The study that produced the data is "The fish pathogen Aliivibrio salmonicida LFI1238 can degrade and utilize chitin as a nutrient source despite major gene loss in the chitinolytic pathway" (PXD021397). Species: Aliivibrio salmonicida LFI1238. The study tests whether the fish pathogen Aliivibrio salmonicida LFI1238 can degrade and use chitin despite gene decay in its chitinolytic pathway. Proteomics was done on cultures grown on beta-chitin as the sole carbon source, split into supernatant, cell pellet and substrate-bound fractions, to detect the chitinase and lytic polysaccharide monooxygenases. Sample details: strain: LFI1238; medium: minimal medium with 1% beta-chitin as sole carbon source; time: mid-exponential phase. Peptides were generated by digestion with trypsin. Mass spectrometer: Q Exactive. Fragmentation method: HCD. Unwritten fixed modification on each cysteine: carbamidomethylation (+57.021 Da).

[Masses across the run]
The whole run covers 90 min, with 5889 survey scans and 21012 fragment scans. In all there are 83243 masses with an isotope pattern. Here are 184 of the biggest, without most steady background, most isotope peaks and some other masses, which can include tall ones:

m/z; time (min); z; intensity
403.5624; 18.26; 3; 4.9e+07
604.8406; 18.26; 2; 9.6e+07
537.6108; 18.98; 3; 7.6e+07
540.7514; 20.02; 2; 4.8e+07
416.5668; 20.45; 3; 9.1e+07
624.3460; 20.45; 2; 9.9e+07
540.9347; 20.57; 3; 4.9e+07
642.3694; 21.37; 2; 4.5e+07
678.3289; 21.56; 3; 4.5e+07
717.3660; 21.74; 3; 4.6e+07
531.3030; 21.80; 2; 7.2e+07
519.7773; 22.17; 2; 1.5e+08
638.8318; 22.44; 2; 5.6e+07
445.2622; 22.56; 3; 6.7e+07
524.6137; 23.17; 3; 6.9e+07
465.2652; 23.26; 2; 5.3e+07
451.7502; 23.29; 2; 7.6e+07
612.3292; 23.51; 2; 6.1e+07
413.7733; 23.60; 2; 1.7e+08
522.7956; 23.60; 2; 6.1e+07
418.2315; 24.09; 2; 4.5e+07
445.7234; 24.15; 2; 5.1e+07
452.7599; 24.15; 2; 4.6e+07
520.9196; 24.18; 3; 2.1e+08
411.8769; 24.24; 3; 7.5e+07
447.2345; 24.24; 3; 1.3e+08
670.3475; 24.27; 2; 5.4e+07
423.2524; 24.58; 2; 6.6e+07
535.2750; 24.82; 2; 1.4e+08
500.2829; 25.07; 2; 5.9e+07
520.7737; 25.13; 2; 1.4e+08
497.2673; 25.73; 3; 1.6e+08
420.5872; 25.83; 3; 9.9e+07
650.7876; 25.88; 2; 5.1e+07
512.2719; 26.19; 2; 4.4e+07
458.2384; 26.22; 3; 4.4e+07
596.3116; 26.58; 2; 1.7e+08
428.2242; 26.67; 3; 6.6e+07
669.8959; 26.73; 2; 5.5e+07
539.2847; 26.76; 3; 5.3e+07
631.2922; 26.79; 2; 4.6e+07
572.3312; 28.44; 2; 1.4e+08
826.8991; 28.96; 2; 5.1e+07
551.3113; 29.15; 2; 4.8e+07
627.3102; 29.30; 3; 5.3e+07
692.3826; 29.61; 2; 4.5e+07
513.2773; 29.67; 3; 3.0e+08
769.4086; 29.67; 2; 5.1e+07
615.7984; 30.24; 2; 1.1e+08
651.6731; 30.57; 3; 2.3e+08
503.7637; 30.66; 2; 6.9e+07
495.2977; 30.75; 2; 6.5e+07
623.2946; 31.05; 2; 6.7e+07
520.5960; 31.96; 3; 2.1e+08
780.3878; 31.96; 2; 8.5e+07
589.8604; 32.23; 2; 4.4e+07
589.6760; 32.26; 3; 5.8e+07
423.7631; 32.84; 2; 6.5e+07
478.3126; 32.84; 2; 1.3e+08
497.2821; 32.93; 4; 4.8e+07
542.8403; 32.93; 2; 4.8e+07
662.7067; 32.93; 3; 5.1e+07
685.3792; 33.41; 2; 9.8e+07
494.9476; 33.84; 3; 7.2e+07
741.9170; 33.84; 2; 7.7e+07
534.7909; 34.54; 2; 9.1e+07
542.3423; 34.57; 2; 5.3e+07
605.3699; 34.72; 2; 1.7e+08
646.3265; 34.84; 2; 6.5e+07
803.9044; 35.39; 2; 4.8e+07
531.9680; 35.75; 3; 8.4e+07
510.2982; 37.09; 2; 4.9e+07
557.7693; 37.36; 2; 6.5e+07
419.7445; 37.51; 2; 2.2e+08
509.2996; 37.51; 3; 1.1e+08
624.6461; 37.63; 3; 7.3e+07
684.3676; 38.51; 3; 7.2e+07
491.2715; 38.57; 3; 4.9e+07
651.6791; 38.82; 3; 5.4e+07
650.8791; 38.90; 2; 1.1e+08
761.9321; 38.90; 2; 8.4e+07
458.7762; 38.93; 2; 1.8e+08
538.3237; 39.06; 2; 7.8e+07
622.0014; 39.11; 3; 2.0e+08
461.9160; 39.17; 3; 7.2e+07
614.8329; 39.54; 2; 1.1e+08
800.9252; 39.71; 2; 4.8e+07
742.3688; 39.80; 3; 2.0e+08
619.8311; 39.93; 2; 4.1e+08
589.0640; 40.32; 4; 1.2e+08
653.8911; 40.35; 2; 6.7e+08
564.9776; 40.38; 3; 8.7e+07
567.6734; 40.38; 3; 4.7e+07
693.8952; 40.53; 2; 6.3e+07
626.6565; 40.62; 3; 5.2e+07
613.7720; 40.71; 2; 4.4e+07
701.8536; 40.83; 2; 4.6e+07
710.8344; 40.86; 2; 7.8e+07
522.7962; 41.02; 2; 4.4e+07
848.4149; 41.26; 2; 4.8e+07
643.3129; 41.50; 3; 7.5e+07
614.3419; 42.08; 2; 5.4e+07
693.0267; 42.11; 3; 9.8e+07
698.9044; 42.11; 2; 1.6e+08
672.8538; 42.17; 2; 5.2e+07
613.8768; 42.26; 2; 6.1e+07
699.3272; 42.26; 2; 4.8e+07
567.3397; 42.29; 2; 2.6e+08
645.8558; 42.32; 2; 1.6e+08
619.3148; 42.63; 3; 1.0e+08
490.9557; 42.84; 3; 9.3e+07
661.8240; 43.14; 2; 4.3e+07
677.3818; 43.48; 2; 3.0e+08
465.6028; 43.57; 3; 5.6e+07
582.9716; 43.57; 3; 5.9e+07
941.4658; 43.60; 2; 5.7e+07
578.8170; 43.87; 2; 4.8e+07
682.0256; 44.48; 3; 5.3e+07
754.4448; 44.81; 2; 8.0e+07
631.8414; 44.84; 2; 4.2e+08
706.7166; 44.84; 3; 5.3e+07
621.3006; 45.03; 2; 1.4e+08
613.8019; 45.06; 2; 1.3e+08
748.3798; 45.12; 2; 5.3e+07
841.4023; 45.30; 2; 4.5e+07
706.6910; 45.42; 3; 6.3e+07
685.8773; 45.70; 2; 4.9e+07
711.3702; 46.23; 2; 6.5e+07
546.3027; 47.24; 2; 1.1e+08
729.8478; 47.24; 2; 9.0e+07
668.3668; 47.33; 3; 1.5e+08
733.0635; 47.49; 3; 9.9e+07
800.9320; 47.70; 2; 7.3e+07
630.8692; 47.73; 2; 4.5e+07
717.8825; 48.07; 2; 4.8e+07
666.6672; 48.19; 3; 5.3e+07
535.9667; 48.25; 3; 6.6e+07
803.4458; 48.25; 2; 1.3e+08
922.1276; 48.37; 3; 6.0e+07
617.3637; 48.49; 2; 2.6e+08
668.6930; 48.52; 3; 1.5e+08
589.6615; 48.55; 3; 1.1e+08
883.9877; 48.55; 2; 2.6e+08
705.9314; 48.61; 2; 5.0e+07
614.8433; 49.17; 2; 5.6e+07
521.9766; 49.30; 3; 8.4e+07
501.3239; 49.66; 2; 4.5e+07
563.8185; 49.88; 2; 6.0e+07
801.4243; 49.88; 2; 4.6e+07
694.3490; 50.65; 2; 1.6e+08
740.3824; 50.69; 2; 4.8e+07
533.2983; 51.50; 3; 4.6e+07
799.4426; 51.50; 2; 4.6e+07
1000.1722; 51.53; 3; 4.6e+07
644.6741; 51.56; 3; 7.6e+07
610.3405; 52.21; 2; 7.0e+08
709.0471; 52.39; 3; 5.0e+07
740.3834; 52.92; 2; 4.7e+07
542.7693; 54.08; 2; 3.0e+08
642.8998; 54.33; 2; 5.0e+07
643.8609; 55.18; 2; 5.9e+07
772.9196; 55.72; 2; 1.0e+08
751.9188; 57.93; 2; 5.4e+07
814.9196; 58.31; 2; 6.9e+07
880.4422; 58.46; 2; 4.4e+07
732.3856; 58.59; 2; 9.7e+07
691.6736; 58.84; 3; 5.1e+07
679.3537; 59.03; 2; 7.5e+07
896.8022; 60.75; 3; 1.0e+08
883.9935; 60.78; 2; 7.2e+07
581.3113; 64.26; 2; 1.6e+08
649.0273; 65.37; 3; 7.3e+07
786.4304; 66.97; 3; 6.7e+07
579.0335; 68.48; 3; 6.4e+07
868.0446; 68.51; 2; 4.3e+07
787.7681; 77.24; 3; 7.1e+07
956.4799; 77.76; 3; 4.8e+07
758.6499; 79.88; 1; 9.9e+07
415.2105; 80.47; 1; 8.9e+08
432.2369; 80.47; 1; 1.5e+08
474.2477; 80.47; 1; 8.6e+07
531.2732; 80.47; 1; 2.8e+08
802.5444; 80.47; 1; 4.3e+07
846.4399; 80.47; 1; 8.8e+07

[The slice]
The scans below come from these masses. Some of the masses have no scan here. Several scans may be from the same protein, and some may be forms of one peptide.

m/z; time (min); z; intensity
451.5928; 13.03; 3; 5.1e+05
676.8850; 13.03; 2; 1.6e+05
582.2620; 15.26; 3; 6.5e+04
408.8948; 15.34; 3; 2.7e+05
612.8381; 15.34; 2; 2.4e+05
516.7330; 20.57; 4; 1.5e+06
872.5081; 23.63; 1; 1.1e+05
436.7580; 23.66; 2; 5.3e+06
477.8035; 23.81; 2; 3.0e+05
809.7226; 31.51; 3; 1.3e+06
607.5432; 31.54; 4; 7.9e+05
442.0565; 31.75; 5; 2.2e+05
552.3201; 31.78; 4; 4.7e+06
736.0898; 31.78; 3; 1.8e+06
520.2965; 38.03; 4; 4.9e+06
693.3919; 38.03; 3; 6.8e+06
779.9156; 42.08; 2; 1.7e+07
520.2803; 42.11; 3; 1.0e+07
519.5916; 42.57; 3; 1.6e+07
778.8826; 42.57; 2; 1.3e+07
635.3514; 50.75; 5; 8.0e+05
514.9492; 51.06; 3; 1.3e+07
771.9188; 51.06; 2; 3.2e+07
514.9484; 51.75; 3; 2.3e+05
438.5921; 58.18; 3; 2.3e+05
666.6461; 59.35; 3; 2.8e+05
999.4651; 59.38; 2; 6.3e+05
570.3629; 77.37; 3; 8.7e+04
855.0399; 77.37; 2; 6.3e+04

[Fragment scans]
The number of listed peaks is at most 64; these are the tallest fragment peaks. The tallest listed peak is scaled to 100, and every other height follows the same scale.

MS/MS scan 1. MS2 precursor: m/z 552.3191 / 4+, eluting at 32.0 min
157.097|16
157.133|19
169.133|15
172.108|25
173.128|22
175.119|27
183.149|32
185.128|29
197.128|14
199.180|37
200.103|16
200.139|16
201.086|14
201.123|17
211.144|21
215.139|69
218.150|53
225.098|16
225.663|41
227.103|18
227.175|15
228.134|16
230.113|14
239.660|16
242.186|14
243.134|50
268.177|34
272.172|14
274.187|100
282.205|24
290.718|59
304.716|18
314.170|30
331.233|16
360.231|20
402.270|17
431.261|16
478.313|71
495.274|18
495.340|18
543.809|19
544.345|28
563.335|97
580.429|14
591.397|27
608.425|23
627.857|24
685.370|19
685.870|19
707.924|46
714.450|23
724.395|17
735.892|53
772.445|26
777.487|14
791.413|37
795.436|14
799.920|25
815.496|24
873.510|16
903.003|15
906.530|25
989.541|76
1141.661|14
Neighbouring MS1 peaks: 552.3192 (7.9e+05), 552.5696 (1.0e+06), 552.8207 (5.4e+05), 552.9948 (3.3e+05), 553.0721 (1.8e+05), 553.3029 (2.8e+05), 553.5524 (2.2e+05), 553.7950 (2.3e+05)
Proposed sequence: KRPLLQTDEPREVLEALAK [99%]
What each peak is: 563.335 y10^2+; 478.313 b4-NH3; 218.150 y2; 735.892 y13^2+; 791.413 y14-NH3^2+; 268.177 b2-NH3; 314.170 internal LEA; 591.397 b5-NH3; 799.920 y14^2+; 627.857 y11^2+; 608.425 b5; 360.231 b6-NH3^2+; 685.870 y12^2+ iso1; 685.370 y12^2+; 495.340 b4; 304.716 b5^2+; 201.123 y2-NH3; 402.270 y4; 724.395 internal PREVLE; 331.233 y3; 200.139 y2-H2O; 239.660 b4-NH3^2+; 903.003 b15^2+; 580.429 a5

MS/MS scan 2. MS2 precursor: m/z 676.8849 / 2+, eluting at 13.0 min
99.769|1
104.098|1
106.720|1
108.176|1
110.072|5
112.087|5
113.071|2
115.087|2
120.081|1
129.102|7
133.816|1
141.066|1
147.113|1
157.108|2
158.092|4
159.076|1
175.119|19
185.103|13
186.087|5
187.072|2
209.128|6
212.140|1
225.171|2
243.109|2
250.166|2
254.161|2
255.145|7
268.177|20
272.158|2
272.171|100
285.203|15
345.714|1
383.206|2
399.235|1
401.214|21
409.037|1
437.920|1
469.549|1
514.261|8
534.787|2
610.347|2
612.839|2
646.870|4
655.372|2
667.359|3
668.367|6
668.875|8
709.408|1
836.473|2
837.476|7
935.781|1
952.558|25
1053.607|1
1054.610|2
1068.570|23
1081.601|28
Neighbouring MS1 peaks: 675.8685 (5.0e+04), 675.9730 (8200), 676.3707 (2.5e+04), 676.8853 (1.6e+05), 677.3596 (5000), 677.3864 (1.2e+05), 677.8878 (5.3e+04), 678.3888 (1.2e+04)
Proposed sequence: KRPLLQTDEPR [99%]
What each peak is: 272.171 y2; 1081.601 b9; 952.558 b8; 1068.570 y9; 401.214 y3; 268.177 b2-NH3; 175.119 y1; 285.203 b2; 668.875 prec-NH3^2+ iso1; 255.145 y2-NH3; 668.367 prec-NH3^2+; 112.087 Imm-R-NH3; 158.092 y1-NH3; 254.161 y2-H2O; 157.108 y1-H2O; 383.206 y3-H2O; 534.787 y9^2+; 1054.610 a9 iso1; 612.839 y10^2+; 1053.607 a9

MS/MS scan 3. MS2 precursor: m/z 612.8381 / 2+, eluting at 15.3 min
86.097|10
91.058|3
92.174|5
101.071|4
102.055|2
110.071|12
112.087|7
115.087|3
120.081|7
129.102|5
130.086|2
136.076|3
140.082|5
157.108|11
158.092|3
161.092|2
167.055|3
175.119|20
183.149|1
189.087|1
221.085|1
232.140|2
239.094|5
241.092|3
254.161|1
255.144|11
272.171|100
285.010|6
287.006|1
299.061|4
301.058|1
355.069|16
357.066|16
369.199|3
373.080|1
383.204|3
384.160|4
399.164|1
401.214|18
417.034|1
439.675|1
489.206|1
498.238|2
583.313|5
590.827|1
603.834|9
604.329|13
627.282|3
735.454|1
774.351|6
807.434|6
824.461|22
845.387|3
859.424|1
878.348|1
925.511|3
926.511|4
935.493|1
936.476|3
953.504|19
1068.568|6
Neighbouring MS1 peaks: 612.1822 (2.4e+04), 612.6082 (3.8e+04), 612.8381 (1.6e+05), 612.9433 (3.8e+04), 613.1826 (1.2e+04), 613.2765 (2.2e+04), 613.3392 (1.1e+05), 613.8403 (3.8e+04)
Compared with scan 2, the neutral mass is about 128.09 Da lighter. Recurring here: that scan's y1, y2, y3 and y9. Shifted by that mass: that scan's b8 to 824.461 (b7 here), b9 to 953.504 (b8 here).
Proposed sequence: RPLLQTDEPR [99%]
What each peak is: 272.171 y2; 824.461 b7; 175.119 y1; 953.504 b8; 401.214 y3; 604.329 prec-NH3^2+; 157.108 y1-H2O; 255.144 y2-NH3; 86.097 Imm-L/I; 603.834 prec-H2O^2+; 112.087 Imm-R-NH3; 1068.568 y9; 807.434 b7-NH3; 101.071 Imm-Q; 383.204 y3-H2O; 158.092 y1-NH3; 936.476 b8-NH3; 925.511 a8; 102.055 Imm-E; 254.161 b2; 935.493 b8-H2O

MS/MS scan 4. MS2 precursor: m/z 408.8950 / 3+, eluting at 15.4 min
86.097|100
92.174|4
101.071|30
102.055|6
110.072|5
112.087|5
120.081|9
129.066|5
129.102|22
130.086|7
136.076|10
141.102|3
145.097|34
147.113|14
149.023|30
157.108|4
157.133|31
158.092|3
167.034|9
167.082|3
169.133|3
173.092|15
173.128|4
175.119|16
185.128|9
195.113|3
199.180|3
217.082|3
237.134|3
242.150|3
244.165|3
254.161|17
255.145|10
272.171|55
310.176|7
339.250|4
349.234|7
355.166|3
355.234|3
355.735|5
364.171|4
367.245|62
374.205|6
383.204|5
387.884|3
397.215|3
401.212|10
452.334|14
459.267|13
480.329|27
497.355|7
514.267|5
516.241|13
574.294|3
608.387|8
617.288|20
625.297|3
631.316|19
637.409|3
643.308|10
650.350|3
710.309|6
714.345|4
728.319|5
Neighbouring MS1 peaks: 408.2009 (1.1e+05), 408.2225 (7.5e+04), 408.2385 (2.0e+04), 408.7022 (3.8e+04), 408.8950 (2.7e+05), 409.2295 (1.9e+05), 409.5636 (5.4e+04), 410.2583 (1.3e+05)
Same neutral mass as scan 3, at another charge and at about the same time. Shared peaks include that scan's b2, y1, y2 and y3.
Proposed sequence: RPLLQTDEPR [99%]
What each peak is: 86.097 Imm-L/I; 367.245 b3; 272.171 y2; 101.071 Imm-Q; 480.329 b4; 617.288 y5; 254.161 b2; 175.119 y1; 452.334 a4; 516.241 y4; 401.212 y3; 255.145 y2-NH3; 608.387 b5; 349.234 b3-H2O; 102.055 Imm-E; 383.204 y3-H2O; 728.319 y6-NH3; 112.087 Imm-R-NH3; 339.250 a3; 364.171 y6-H2O^2+; 157.108 y1-H2O; 217.082 internal TD; 355.234 internal LLQ; 158.092 y1-NH3; 237.134 b2-NH3
Probably co-isolated: ALGDGINR [z=2] - 185.128 b2; 242.150 b3; 459.267 y4; 574.294 y5; 631.316 y6

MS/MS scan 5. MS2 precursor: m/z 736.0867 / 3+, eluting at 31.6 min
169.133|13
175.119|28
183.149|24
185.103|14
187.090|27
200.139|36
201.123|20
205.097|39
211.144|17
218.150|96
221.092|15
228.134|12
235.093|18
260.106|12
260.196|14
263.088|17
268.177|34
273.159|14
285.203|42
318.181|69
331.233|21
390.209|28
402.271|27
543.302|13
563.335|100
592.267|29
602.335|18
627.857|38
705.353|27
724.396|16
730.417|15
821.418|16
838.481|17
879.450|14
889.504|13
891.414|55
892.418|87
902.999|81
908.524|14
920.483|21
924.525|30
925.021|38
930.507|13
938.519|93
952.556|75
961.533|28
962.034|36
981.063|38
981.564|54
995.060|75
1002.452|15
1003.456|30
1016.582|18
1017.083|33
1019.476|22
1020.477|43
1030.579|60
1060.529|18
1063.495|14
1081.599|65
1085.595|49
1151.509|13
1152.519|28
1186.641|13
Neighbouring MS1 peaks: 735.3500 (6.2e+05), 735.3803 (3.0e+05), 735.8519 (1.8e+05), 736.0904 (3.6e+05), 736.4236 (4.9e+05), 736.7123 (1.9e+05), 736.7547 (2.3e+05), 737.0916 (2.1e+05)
The same neutral mass as scan 1, at another charge and at about the same time. Shared peaks include scan 1's b15^2+, y2, y3, y4, y10^2+ and y11^2+.
Proposed sequence: KRPLLQTDEPREVLEALAK [90%]
What each peak is: 563.335 y10^2+; 218.150 y2; 938.519 b16^2+; 902.999 b15^2+; 952.556 b8; 995.060 b17^2+; 1081.599 b9; 1030.579 b18^2+; 285.203 b2; 627.857 y11^2+; 962.034 y17^2+ iso1; 200.139 y2-H2O; 268.177 b2-NH3; 961.533 y17^2+; 402.271 y4; 183.149 internal PL-CO; 331.233 y3; 201.123 y2-NH3; 211.144 internal PL; 838.481 b14^2+; 724.396 internal PREVLE; 730.417 prec-NH3^3+

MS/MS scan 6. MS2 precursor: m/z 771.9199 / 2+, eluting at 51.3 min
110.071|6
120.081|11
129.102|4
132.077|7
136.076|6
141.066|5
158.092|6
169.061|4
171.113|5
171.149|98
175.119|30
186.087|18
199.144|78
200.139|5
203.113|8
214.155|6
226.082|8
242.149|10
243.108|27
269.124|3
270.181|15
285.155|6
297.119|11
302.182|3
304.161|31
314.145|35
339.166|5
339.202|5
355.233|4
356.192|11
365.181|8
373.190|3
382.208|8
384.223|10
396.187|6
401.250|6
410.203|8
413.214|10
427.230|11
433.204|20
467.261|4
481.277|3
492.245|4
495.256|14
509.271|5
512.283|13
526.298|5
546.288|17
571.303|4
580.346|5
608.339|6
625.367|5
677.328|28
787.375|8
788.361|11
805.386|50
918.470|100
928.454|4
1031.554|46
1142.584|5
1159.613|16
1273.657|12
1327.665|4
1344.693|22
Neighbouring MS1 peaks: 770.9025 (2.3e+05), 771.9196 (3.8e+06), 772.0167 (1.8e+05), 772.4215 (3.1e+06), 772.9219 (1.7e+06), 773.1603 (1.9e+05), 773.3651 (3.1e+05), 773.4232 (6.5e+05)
Proposed sequence: VVANQIIQMLEER [99%]
What each peak is: 918.470 y7; 171.149 a2; 199.144 b2; 805.386 y6; 1031.554 y8; 314.145 internal ANQ; 304.161 y2; 175.119 y1; 677.328 y5; 243.108 internal NQ; 1344.693 y11; 433.204 y3; 186.087 internal AN; 546.288 y4; 1159.613 y9; 270.181 b3; 495.256 b5-NH3; 512.283 b5; 1273.657 y10; 356.192 internal NQI; 788.361 y6-NH3; 427.230 internal ANQI; 384.223 b4; 242.149 internal QI; 413.214 internal VANQ; 787.375 y6-H2O; 158.092 y1-NH3; 608.339 b6-NH3; 285.155 internal VAN; 214.155 internal QI-CO; 1142.584 y9-NH3; 625.367 b6; 171.113 internal VA; 1327.665 y11-NH3; 571.303 y9-H2O^2+; 355.233 internal QII; 373.190 internal IQM

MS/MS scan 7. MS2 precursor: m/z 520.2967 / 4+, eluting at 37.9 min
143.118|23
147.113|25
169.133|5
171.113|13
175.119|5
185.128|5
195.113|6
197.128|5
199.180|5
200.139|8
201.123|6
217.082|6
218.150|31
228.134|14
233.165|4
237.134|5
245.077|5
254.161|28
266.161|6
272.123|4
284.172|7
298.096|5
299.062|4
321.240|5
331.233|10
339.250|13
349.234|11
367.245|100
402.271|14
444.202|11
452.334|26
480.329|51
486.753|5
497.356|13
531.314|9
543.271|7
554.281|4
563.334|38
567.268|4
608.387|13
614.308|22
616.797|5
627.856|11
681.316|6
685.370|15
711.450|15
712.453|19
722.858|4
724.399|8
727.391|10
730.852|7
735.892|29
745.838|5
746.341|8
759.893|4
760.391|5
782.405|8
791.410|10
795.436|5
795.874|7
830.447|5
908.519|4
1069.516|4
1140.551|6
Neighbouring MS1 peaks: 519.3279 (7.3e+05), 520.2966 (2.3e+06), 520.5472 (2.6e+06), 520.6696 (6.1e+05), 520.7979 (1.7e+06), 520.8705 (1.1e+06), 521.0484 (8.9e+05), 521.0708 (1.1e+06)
Relative to scan 5, this peptide measures about 128.08 Da lighter. The peaks in common include scan 5's y2, y3, y4, y10^2+ and y11^2+.
Proposed sequence: RPLLQTDEPREVLEALAK [99%]
What each peak is: 367.245 b3; 480.329 b4; 563.334 y10^2+; 218.150 y2; 735.892 y13^2+; 254.161 b2; 452.334 a4; 147.113 y1; 685.370 y12^2+; 402.271 y4; 339.250 a3; 608.387 b5; 349.234 b3-H2O; 627.856 y11^2+; 791.410 y14-NH3^2+; 331.233 y3; 531.314 y5; 724.399 internal PREVLE; 200.139 y2-H2O; 217.082 internal TD; 266.161 y5^2+; 201.123 y2-NH3; 175.119 b3-H2O^2+; 185.128 internal AL; 245.077 internal DE; 237.134 b2-NH3

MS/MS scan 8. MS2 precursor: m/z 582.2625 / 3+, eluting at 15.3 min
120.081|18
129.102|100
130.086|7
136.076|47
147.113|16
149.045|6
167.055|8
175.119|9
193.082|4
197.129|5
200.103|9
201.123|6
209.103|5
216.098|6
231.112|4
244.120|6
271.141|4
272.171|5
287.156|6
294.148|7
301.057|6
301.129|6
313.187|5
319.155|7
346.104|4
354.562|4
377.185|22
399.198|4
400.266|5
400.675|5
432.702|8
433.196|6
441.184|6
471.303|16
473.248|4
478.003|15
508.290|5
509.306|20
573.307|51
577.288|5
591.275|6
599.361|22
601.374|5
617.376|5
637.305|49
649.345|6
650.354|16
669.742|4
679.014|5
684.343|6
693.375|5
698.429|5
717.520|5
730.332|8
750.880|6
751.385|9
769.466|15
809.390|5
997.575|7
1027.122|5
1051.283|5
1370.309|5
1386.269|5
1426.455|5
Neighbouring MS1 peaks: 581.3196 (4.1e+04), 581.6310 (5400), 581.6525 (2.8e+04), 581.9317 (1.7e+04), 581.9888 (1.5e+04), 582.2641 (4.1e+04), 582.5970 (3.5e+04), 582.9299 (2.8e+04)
Proposed sequence: unassigned

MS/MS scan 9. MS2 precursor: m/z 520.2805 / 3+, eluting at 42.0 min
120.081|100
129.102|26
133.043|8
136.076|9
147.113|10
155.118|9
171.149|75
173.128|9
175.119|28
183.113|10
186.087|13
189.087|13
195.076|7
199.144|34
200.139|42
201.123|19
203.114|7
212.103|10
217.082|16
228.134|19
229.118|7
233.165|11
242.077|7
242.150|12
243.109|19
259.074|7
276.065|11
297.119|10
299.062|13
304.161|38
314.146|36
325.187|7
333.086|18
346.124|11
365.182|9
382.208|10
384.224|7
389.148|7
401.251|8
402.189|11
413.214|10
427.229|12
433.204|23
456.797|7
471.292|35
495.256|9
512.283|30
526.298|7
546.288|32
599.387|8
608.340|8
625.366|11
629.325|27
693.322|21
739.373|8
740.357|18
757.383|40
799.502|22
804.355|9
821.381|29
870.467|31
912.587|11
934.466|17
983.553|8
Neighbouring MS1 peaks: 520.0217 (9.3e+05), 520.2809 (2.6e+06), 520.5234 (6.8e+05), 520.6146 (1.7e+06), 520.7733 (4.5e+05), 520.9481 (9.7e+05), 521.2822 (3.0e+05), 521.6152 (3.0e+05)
Relative to scan 6, the neutral mass is about 15.99 Da heavier. The peaks in common include that scan's b2, b4, b5, b6, y1, y2, y3 and y4. Shifted by that mass: scan 6's y5 to 693.322, y6 to 821.381, y7 to 934.466.
Proposed sequence: VVANQIIQM(ox)LEER [99%]
What each peak is: 171.149 a2; 757.383 y6-CH4SO; 304.161 y2; 314.146 internal ANQ; 199.144 b2; 546.288 y4; 870.467 y7-CH4SO; 512.283 b5; 821.381 y6; 175.119 y1; 629.325 y5-CH4SO; 433.204 y3; 693.322 y5; 934.466 y7; 427.229 internal ANQI; 402.189 y6-H2O^2+; 625.366 b6; 413.214 internal VANQ; 804.355 y6-NH3; 495.256 b5-NH3; 608.340 b6-NH3; 983.553 y8-CH4SO; 384.224 b4

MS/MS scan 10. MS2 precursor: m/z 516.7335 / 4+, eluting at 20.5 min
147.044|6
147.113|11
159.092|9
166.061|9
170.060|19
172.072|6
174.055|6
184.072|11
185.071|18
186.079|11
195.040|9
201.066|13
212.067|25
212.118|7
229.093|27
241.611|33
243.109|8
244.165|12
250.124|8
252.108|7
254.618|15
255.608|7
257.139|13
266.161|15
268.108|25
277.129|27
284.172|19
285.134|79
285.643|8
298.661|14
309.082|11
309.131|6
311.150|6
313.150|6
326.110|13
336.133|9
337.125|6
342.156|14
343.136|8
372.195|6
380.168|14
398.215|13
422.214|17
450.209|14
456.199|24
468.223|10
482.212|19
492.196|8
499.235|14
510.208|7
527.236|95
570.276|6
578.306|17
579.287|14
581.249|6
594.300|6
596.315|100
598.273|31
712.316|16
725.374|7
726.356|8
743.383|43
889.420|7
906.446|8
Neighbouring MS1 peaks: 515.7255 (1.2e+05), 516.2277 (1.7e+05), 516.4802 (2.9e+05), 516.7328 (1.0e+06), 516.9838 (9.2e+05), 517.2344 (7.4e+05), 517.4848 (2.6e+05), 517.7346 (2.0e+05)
Proposed sequence: unidentified

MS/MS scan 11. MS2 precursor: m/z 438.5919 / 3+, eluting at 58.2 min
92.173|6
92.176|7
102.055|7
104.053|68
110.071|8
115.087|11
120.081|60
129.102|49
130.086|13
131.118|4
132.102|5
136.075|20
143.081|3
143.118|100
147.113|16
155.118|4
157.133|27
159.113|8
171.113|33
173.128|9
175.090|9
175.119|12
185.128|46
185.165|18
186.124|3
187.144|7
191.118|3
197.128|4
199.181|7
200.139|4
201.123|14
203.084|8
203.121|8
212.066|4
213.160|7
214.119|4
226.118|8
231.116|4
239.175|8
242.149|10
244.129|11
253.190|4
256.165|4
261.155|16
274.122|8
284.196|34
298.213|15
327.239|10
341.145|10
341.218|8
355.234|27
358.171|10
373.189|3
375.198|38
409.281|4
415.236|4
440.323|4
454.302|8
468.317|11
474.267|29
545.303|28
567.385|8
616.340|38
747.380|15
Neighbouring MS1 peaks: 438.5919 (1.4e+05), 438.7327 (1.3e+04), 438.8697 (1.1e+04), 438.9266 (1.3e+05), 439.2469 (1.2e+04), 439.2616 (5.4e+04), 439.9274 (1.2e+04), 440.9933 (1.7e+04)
Proposed sequence: GLIALVMAAVNNK [99%]
What each peak is: 143.118 a2; 104.053 Imm-M; 129.102 y1-H2O; 185.128 internal IA; 616.340 y6; 375.198 y3; 284.196 b3; 171.113 b2; 474.267 y4; 545.303 y5; 157.133 internal IA-CO; 355.234 b4; 185.165 internal LV-CO; 147.113 y1; 261.155 y2; 298.213 internal LIA; 747.380 y7; 130.086 y1-NH3; 244.129 y2-NH3; 115.087 internal AA-CO; 468.317 b5; 358.171 y3-NH3; 327.239 a4; 242.149 internal AAV; 175.090 internal MA-CO; 203.121 internal VM-CO; 567.385 b6; 274.122 internal MAA; 203.084 internal MA; 213.160 internal LV; 231.116 internal VM; 214.119 internal VN; 440.323 a5; 415.236 internal ALVM; 373.189 internal VMAA; 186.124 internal VN-CO; 143.081 internal AA

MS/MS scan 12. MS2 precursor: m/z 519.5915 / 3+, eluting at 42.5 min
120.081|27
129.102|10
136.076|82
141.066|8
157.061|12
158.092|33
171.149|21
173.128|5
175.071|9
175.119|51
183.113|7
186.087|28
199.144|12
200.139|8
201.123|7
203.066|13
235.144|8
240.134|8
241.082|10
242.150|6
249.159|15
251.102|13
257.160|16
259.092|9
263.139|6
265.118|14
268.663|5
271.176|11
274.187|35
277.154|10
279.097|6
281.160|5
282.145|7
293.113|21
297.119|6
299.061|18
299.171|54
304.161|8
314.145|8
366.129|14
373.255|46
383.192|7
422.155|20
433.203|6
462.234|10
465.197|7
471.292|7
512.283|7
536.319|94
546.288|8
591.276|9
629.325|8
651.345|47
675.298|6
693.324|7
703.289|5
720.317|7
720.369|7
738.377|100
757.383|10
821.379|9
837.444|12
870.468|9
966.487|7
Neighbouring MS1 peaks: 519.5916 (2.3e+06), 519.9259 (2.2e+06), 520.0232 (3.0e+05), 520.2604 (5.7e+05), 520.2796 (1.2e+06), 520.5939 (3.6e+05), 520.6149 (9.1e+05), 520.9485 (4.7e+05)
Proposed sequence: NALYEEVSDYVVR [99%]
What each peak is: 738.377 y6; 536.319 y4; 136.076 Imm-Y; 299.171 b3; 175.119 y1; 651.345 y5; 373.255 y3; 274.187 y2; 158.092 a2; 186.087 b2; 293.113 internal YE; 422.155 internal YEE; 257.160 y2-NH3; 249.159 internal LY-CO; 366.129 internal SDY; 265.118 internal YE-CO; 203.066 internal SD; 251.102 internal DY-CO; 837.444 y7; 271.176 a3; 277.154 internal LY; 462.234 b4; 241.082 internal EE-H2O; 175.071 internal SD-CO; 259.092 internal EE; 591.276 b5; 235.144 internal YV-CO; 282.145 b3-NH3; 720.369 y6-H2O; 720.317 b6; 966.487 y8; 465.197 internal VSDY; 263.139 internal YV; 279.097 internal DY; 268.663 y4^2+; 281.160 b3-H2O; 703.289 b6-NH3
Probably co-isolated: VVANQIIQM(ox)LEER [z=3] - 199.144 b2; 304.161 y2; 433.203 y3; 512.283 b5; 546.288 y4; 693.324 y5; 821.379 y6

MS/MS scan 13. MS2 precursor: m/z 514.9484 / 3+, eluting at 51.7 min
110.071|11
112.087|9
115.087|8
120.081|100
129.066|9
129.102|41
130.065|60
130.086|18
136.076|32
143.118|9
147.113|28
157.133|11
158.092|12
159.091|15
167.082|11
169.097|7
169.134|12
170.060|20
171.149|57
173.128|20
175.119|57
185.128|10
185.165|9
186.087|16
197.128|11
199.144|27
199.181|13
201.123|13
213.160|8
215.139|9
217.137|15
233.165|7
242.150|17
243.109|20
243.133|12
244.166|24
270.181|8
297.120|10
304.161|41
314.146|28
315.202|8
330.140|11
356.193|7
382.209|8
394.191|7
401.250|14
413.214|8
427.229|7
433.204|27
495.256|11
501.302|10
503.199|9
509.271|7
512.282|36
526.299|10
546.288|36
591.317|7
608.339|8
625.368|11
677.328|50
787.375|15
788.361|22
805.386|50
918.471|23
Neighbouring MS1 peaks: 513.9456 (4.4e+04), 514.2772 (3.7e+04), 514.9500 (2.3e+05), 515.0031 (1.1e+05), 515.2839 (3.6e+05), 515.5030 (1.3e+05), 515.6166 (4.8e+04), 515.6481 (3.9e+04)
The same neutral mass as scan 6, in a different charge state and at about the same time. The peaks in common include that scan's b6, y1, y2, y3, y4, y5, y6 and y7.
Proposed sequence: VVANQIIQMLEER [99%]
What each peak is: 171.149 a2; 175.119 y1; 805.386 y6; 677.328 y5; 304.161 y2; 512.282 b5; 546.288 y4; 314.146 internal ANQ; 433.204 y3; 199.144 b2; 918.471 y7; 788.361 y6-NH3; 243.109 internal NQ; 242.150 internal QI; 186.087 internal AN; 787.375 y6-H2O; 243.133 internal LE; 158.092 y1-NH3; 625.368 b6; 495.256 b5-NH3; 215.139 internal LE-CO; 112.087 Imm-R-NH3; 608.339 b6-NH3; 270.181 b3; 413.214 internal VANQ; 356.193 internal NQI; 394.191 y6-H2O^2+; 509.271 prec-NH3^3+; 427.229 internal ANQI

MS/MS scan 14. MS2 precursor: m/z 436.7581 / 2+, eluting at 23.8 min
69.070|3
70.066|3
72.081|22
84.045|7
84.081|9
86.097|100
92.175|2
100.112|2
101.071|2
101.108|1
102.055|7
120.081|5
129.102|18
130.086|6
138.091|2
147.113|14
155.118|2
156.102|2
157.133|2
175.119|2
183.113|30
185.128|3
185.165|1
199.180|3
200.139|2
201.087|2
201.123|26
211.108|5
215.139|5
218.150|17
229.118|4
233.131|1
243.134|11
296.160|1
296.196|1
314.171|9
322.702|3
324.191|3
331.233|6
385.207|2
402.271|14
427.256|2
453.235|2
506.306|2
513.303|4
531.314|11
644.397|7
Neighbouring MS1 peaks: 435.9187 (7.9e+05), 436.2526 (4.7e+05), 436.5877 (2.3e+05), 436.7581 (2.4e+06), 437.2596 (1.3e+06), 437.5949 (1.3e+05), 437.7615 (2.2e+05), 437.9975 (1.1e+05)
Compared with scan 7, this peptide measures about 1205.66 Da lighter. Shared peaks include scan 7's y1, y2, y3, y4 and y5.
Proposed sequence: EVLEALAK [99%]
What each peak is: 86.097 Imm-L/I; 201.123 a2; 72.081 Imm-V; 129.102 y1-H2O; 218.150 y2; 147.113 y1; 402.271 y4; 243.134 internal LE; 531.314 y5; 84.081 Imm-K-NH3; 314.171 internal LEA; 84.045 Imm-E-H2O; 102.055 a1; 644.397 y6; 130.086 y1-NH3; 331.233 y3; 215.139 internal LE-CO; 211.108 b2-H2O; 229.118 b2; 513.303 y5-H2O; 322.702 y6^2+; 324.191 b3-H2O; 185.128 internal AL; 200.139 y2-H2O; 201.087 internal EA; 385.207 internal EALA; 157.133 internal AL-CO; 427.256 internal LEAL; 453.235 b4-H2O; 296.160 internal LEA-H2O; 101.108 Imm-K

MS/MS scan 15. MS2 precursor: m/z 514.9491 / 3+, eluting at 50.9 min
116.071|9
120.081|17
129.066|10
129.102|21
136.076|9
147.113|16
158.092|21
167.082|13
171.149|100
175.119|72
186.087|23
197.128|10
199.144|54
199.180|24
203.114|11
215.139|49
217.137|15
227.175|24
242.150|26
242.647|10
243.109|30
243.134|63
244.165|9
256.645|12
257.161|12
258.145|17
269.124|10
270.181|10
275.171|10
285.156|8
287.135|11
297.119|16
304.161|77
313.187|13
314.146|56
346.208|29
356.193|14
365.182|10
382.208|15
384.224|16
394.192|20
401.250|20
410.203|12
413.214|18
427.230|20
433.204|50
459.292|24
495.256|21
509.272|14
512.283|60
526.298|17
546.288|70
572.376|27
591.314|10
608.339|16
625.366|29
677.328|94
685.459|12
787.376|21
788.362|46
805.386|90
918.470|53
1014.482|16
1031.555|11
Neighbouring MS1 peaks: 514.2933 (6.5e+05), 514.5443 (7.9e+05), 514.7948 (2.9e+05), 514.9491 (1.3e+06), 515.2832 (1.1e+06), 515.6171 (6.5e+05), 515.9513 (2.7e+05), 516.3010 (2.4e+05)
Same neutral mass as scan 6, at another charge and at about the same time. The peaks in common include scan 6's y1, y2, y3, y4, y5, y6, y7 and y8.
Proposed sequence: VVANQIIQMLEER [99%]
What each peak is: 171.149 a2; 677.328 y5; 805.386 y6; 304.161 y2; 175.119 y1; 546.288 y4; 512.283 b5; 314.146 internal ANQ; 199.144 b2; 918.470 y7; 433.204 y3; 788.362 y6-NH3; 243.109 internal NQ; 625.366 b6; 242.150 internal QI; 227.175 internal II; 199.180 internal II-CO; 186.087 internal AN; 495.256 b5-NH3; 787.376 y6-H2O; 158.092 y1-NH3; 394.192 y6-H2O^2+; 427.230 internal ANQI; 413.214 internal VANQ; 608.339 b6-NH3; 384.224 b4; 509.272 prec-NH3^3+; 356.193 internal NQI; 287.135 y2-NH3; 1031.555 y8; 270.181 b3; 285.156 internal VAN
Probably co-isolated: IELDSGRVEQELILLAQK [z=4] - 147.113 y1; 243.134 b2; 275.171 y2; 346.208 y3; 459.292 y4; 572.376 y5; 685.459 y6

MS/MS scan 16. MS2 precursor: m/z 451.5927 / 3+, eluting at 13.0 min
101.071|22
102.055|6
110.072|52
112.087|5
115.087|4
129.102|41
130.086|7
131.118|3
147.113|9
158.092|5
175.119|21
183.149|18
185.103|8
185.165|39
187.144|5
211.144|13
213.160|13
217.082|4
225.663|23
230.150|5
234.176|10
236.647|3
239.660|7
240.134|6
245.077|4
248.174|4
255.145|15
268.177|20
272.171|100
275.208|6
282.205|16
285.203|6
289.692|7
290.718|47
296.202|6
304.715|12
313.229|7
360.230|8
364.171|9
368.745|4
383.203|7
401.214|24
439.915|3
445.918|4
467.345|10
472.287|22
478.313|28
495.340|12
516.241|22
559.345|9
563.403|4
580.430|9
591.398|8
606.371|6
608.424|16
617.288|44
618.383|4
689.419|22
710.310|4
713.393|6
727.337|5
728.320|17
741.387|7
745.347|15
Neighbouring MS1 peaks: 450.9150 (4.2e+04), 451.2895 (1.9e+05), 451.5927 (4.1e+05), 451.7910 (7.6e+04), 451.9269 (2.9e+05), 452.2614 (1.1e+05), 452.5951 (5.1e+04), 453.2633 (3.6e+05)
The same neutral mass as scan 2, in a different charge state and at about the same time. Shared peaks include that scan's b2, y1, y2 and y3.
Proposed sequence: KRPLLQTDEPR [99%]
What each peak is: 272.171 y2; 617.288 y5; 478.313 b4-NH3; 401.214 y3; 516.241 y4; 101.071 Imm-Q; 175.119 y1; 268.177 b2-NH3; 183.149 internal PL-CO; 728.320 y6-NH3; 608.424 b5; 745.347 y6; 255.145 y2-NH3; 211.144 internal PL; 495.340 b4; 304.715 b5^2+; 467.345 a4; 364.171 y6-H2O^2+; 580.430 a5; 591.398 b5-NH3; 360.230 b6-NH3^2+; 239.660 b4-NH3^2+; 383.203 y3-H2O; 102.055 Imm-E; 296.202 b5-NH3^2+; 285.203 b2; 158.092 y1-NH3; 727.337 y6-H2O; 112.087 Imm-R-NH3; 217.082 internal TD; 445.918 prec-NH3^3+; 368.745 b6^2+; 245.077 internal DE; 248.174 b4^2+

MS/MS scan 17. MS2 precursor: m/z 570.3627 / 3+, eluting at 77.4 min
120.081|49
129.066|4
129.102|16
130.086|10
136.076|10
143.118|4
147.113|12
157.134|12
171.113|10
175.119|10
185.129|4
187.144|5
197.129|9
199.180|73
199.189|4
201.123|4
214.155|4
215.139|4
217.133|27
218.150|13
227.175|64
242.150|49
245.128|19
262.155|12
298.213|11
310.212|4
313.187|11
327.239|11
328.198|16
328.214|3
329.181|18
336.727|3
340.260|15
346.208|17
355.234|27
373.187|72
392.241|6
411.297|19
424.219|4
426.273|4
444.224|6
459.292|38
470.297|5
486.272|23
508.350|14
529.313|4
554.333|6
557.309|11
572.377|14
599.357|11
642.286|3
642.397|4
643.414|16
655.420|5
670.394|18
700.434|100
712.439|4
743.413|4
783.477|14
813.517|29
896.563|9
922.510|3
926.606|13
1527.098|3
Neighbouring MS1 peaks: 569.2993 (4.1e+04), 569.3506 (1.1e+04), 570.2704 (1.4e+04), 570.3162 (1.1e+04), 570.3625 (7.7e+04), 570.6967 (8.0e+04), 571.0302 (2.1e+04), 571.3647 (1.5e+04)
Proposed sequence: LLIAPFQIIGAILQAK [99%]
What each peak is: 700.434 y7; 199.180 a2; 373.187 internal PFQ; 227.175 b2; 242.150 internal QI; 120.081 Imm-F; 459.292 y4; 813.517 y8; 355.234 internal QII; 217.133 internal PF-CO; 486.272 internal PFQI; 245.128 internal PF; 411.297 b4; 329.181 y3-NH3; 346.208 y3; 129.102 y1-H2O; 643.414 y6; 328.198 y3-H2O; 340.260 b3; 572.377 y5; 783.477 b7; 508.350 b5; 218.150 y2; 926.606 y9; 157.134 internal IA-CO; 147.113 y1; 298.213 internal LIA; 599.357 internal PFQII; 313.187 internal LQA; 171.113 internal IG; 130.086 y1-NH3; 896.563 b8; 444.224 internal APFQ; 655.420 b6; 143.118 internal IG-CO; 185.129 internal IA; 214.155 internal QI-CO; 129.066 internal GA; 201.123 y2-NH3; 426.273 internal AILQ

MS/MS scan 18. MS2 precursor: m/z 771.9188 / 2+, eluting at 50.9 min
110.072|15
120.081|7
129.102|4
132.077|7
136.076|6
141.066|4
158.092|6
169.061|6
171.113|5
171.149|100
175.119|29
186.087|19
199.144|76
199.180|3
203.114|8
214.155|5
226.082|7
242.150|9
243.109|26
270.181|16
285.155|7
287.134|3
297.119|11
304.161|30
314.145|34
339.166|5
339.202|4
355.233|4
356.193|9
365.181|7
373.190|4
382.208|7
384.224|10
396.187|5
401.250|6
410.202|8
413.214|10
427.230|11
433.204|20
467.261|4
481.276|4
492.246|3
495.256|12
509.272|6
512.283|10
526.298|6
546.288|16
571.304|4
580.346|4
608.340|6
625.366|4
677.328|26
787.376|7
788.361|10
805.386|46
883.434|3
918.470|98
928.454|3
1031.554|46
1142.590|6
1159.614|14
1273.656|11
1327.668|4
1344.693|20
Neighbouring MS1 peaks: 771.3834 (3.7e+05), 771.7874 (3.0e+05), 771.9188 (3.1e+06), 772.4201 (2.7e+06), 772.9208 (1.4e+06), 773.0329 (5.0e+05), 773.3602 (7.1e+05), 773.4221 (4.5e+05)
Same neutral mass as scan 13, at another charge. Shared peaks include scan 13's b6, y1, y2, y3, y4, y5, y6 and y7.
Proposed sequence: VVANQIIQMLEER [99%]
What each peak is: 171.149 a2; 918.470 y7; 199.144 b2; 1031.554 y8; 805.386 y6; 314.145 internal ANQ; 304.161 y2; 175.119 y1; 243.109 internal NQ; 677.328 y5; 1344.693 y11; 433.204 y3; 186.087 internal AN; 546.288 y4; 270.181 b3; 1159.614 y9; 495.256 b5-NH3; 1273.656 y10; 427.230 internal ANQI; 788.361 y6-NH3; 512.283 b5; 413.214 internal VANQ; 384.224 b4; 242.150 internal QI; 356.193 internal NQI; 285.155 internal VAN; 787.376 y6-H2O; 158.092 y1-NH3; 608.340 b6-NH3; 1142.590 y9-NH3; 171.113 internal VA; 214.155 internal QI-CO; 571.304 y9-H2O^2+; 1327.668 y11-NH3; 625.366 b6; 355.233 internal QII; 373.190 internal IQM; 287.134 y2-NH3

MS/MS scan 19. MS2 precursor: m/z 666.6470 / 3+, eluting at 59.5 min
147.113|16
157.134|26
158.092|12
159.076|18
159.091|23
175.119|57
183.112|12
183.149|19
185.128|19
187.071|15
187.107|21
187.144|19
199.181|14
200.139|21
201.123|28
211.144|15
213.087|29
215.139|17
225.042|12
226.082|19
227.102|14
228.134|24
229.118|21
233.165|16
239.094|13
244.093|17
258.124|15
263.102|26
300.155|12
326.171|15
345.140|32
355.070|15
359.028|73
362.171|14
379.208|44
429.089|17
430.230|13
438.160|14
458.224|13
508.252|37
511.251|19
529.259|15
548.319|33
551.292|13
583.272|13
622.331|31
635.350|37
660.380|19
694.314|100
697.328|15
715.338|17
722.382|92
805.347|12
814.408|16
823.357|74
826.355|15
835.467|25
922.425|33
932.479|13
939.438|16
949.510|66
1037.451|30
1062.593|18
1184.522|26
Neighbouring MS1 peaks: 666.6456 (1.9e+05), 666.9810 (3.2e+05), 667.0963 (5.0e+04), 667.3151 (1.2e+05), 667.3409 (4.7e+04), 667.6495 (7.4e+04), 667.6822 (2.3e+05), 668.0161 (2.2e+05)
Proposed sequence: TGADIAWVFDVEGEEGFR [99%]
What each peak is: 694.314 y6; 823.357 y7; 175.119 y1; 379.208 y3; 508.252 y4; 922.425 y8; 345.140 b4; 1037.451 y9; 1184.522 y10; 159.091 Imm-W; 511.251 b6-H2O; 159.076 b2; 244.093 internal GAD; 715.338 b7; 814.408 b8; 697.328 b7-H2O; 529.259 b6; 362.171 internal VFD; 458.224 b5; 430.230 a5; 158.092 y1-NH3; 300.155 internal ADI; 805.347 y7-H2O

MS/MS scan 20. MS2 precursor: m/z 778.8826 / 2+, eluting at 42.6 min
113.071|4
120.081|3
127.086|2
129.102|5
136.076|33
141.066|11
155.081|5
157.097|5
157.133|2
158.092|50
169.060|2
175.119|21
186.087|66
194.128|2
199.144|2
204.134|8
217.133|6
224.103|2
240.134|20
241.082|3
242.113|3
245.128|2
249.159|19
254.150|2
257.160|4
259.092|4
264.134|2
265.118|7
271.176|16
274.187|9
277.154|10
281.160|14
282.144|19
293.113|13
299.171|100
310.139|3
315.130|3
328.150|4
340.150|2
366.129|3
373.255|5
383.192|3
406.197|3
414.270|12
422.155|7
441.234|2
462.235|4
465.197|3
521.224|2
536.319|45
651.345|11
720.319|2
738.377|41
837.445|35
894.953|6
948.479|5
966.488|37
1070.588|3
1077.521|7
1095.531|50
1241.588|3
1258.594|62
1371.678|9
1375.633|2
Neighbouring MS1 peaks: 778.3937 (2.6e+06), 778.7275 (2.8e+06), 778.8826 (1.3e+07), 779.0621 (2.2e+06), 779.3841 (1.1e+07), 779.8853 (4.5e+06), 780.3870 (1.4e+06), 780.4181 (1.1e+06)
The same neutral mass as scan 12, at another charge and at about the same time. The peaks in common include that scan's y1, y2, y3, y4, y5, y6, y7 and y8.
Proposed sequence: NALYEEVSDYVVR [99%]
What each peak is: 299.171 b3; 186.087 b2; 1258.594 y10; 1095.531 y9; 158.092 a2; 536.319 y4; 738.377 y6; 966.488 y8; 837.445 y7; 136.076 Imm-Y; 175.119 y1; 249.159 internal LY-CO; 282.144 b3-NH3; 271.176 a3; 281.160 b3-H2O; 293.113 internal YE; 651.345 y5; 277.154 internal LY; 274.187 y2; 1371.678 y11; 1077.521 y9-H2O; 265.118 internal YE-CO; 422.155 internal YEE; 948.479 y8-H2O; 373.255 y3; 257.160 y2-NH3; 462.235 b4; 259.092 internal EE; 366.129 internal SDY; 465.197 internal VSDY; 406.197 internal LYE; 241.082 internal EE-H2O; 169.060 b2-NH3; 720.319 b6; 521.224 internal YEEV; 199.144 internal VV

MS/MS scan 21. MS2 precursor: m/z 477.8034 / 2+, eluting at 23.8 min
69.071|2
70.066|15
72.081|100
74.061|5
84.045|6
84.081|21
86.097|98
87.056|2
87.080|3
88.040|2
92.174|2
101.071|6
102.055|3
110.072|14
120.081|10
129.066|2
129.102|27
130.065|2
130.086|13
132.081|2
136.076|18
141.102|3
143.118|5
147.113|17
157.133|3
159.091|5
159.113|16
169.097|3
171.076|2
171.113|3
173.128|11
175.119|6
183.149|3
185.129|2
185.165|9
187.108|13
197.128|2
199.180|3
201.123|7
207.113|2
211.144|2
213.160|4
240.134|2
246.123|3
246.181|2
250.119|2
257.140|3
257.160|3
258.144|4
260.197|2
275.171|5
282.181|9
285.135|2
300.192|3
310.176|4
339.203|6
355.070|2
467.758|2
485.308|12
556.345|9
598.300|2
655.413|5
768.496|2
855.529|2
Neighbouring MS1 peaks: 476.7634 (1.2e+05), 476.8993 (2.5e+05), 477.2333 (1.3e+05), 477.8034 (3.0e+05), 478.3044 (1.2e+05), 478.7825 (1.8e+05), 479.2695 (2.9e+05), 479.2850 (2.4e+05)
Proposed sequence: VSIVAPIQK [99%]
What each peak is: 72.081 Imm-V; 86.097 Imm-L/I; 129.102 y1-H2O; 84.081 Imm-K-NH3; 147.113 y1; 159.113 a2; 70.066 Imm-P; 187.108 b2; 130.086 y1-NH3; 485.308 y4; 173.128 internal SI-CO; 282.181 b3-H2O; 185.165 internal IV-CO; 556.345 y5; 201.123 internal SI; 84.045 Imm-Q-NH3; 339.203 internal PIQ; 101.071 Imm-Q; 275.171 y2; 655.413 y6; 143.118 internal VA-CO; 258.144 y2-NH3; 213.160 internal IV; 300.192 b3; 171.113 internal VA; 169.097 b2-H2O; 257.160 y2-H2O; 183.149 internal PI-CO; 211.144 internal PI; 855.529 y8; 768.496 y7

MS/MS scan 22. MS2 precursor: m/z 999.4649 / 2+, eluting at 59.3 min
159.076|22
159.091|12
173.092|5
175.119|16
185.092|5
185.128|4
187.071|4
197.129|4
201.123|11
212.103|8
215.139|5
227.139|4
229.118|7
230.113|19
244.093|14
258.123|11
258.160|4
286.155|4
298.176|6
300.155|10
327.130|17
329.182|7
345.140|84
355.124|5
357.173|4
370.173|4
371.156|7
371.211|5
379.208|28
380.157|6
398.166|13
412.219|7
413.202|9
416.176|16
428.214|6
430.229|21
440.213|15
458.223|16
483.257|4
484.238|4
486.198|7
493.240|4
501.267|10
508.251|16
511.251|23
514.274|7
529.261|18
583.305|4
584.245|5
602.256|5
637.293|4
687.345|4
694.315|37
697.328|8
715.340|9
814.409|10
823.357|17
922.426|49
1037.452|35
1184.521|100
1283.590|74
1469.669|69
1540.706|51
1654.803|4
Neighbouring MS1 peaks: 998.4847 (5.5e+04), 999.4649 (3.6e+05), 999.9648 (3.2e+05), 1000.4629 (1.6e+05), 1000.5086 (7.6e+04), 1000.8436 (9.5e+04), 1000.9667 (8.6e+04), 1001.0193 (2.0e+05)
The same neutral mass as scan 19, in a different charge state and at about the same time. The peaks in common include that scan's y1, y3, y4, y6, y7, y8, y9 and y10.
Proposed sequence: TGADIAWVFDVEGEEGFR [99%]
What each peak is: 1184.521 y10; 345.140 b4; 1283.590 y11; 1469.669 y12; 1540.706 y13; 922.426 y8; 694.315 y6; 1037.452 y9; 379.208 y3; 511.251 b6-H2O; 159.076 b2; 430.229 a5; 230.113 b3; 529.261 b6; 823.357 y7; 327.130 b4-H2O; 508.251 y4; 458.223 b5; 175.119 y1; 440.213 b5-H2O; 244.093 internal GAD; 159.091 Imm-W; 258.123 internal AW; 201.123 internal DI-CO; 300.155 internal ADI; 501.267 a6; 814.409 b8; 715.340 b7; 212.103 b3-H2O; 697.328 b7-H2O; 229.118 internal DI; 584.245 y10-NH3^2+; 371.211 internal IAW; 258.160 internal WV-CO; 687.345 a7; 637.293 y5; 185.128 internal IA; 286.155 internal WV; 187.071 internal AD

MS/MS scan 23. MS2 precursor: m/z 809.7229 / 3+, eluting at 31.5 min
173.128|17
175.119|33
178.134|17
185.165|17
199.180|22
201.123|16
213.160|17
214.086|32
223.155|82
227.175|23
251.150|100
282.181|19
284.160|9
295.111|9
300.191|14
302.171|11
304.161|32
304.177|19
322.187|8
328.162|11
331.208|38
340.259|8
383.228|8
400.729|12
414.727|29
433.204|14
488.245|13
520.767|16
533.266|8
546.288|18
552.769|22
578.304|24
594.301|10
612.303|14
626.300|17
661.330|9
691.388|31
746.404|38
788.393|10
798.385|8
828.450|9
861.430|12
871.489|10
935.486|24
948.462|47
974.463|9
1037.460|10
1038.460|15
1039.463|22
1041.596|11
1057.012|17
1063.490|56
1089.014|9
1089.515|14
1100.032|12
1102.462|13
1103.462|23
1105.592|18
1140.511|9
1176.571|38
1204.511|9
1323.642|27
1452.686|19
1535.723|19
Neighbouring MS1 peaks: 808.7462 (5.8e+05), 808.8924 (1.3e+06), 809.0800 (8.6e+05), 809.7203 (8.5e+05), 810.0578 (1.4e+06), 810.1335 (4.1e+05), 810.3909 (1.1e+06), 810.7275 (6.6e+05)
Proposed sequence: HLAQQLHM(ox)EFLDSDTVIEER [99%]
What each peak is: 251.150 b2; 223.155 a2; 1063.490 y9; 948.462 y8; 746.404 y6; 1176.571 y10; 175.119 y1; 304.161 y2; 691.388 b6; 414.727 b7^2+; 1323.642 y11; 578.304 b5; 552.769 b9^2+; 1452.686 y12; 1535.723 y13-CH4SO; 304.177 b3-H2O; 546.288 y4; 185.165 internal VI-CO; 173.128 internal TV-CO; 626.300 b10^2+; 213.160 internal VI; 1057.012 y18-CH4SO^2+; 201.123 internal TV; 1089.515 y18^2+ iso1; 433.204 y3; 488.245 b8^2+; 861.430 y7; 328.162 internal AQQ; 788.393 prec-CH4SO^3+; 828.450 b7; 1089.014 y18^2+; 322.187 b3

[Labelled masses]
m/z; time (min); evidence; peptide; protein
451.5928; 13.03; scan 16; KRPLLQTDEPR; aroK
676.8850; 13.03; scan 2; KRPLLQTDEPR; aroK
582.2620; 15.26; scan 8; not assigned; -
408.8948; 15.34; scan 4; RPLLQTDEPR; aroK
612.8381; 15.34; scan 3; RPLLQTDEPR; aroK
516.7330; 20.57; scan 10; not assigned; -
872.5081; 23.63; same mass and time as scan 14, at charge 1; EVLEALAK; aroK
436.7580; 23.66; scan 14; EVLEALAK; aroK
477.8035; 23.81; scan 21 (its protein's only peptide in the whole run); VSIVAPIQK; amiB (rests on one peptide)
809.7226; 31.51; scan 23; HLAQQLHM(ox)EFLDSDTVIEER; aroK
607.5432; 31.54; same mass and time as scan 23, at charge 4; HLAQQLHM(ox)EFLDSDTVIEER; aroK
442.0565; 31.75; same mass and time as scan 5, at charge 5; KRPLLQTDEPREVLEALAK; aroK
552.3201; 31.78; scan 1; KRPLLQTDEPREVLEALAK; aroK
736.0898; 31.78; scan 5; KRPLLQTDEPREVLEALAK; aroK
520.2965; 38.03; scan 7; RPLLQTDEPREVLEALAK; aroK
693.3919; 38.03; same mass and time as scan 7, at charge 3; RPLLQTDEPREVLEALAK; aroK
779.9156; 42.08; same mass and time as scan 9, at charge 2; VVANQIIQM(ox)LEER; aroK
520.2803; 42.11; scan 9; VVANQIIQM(ox)LEER; aroK
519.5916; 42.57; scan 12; NALYEEVSDYVVR; aroK
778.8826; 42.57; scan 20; NALYEEVSDYVVR; aroK
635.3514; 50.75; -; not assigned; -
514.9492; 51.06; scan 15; VVANQIIQMLEER; aroK
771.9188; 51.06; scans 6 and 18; VVANQIIQMLEER; aroK
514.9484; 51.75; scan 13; VVANQIIQMLEER; aroK
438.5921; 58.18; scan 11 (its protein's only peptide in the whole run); GLIALVMAAVNNK; Fe-S metabolism associated domain-containing protein (B6EGF8) (rests on one peptide)
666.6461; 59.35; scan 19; TGADIAWVFDVEGEEGFR; aroK
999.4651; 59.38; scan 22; TGADIAWVFDVEGEEGFR; aroK
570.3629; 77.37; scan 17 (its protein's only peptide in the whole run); LLIAPFQIIGAILQAK; murG (rests on one peptide)
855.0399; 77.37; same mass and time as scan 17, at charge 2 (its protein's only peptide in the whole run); LLIAPFQIIGAILQAK; murG (rests on one peptide)

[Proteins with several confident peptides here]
- Scans 1, 2, 3, 4, 5, 6, 7, 9, 12, 13, 14, 15, 16, 18, 19, 20, 22 and 23: 9 peptides of Shikimate kinase (aroK, B6EM43). These scans cover residues 23-60, 119-137, 140-152 and 160-172 of its 172 residues.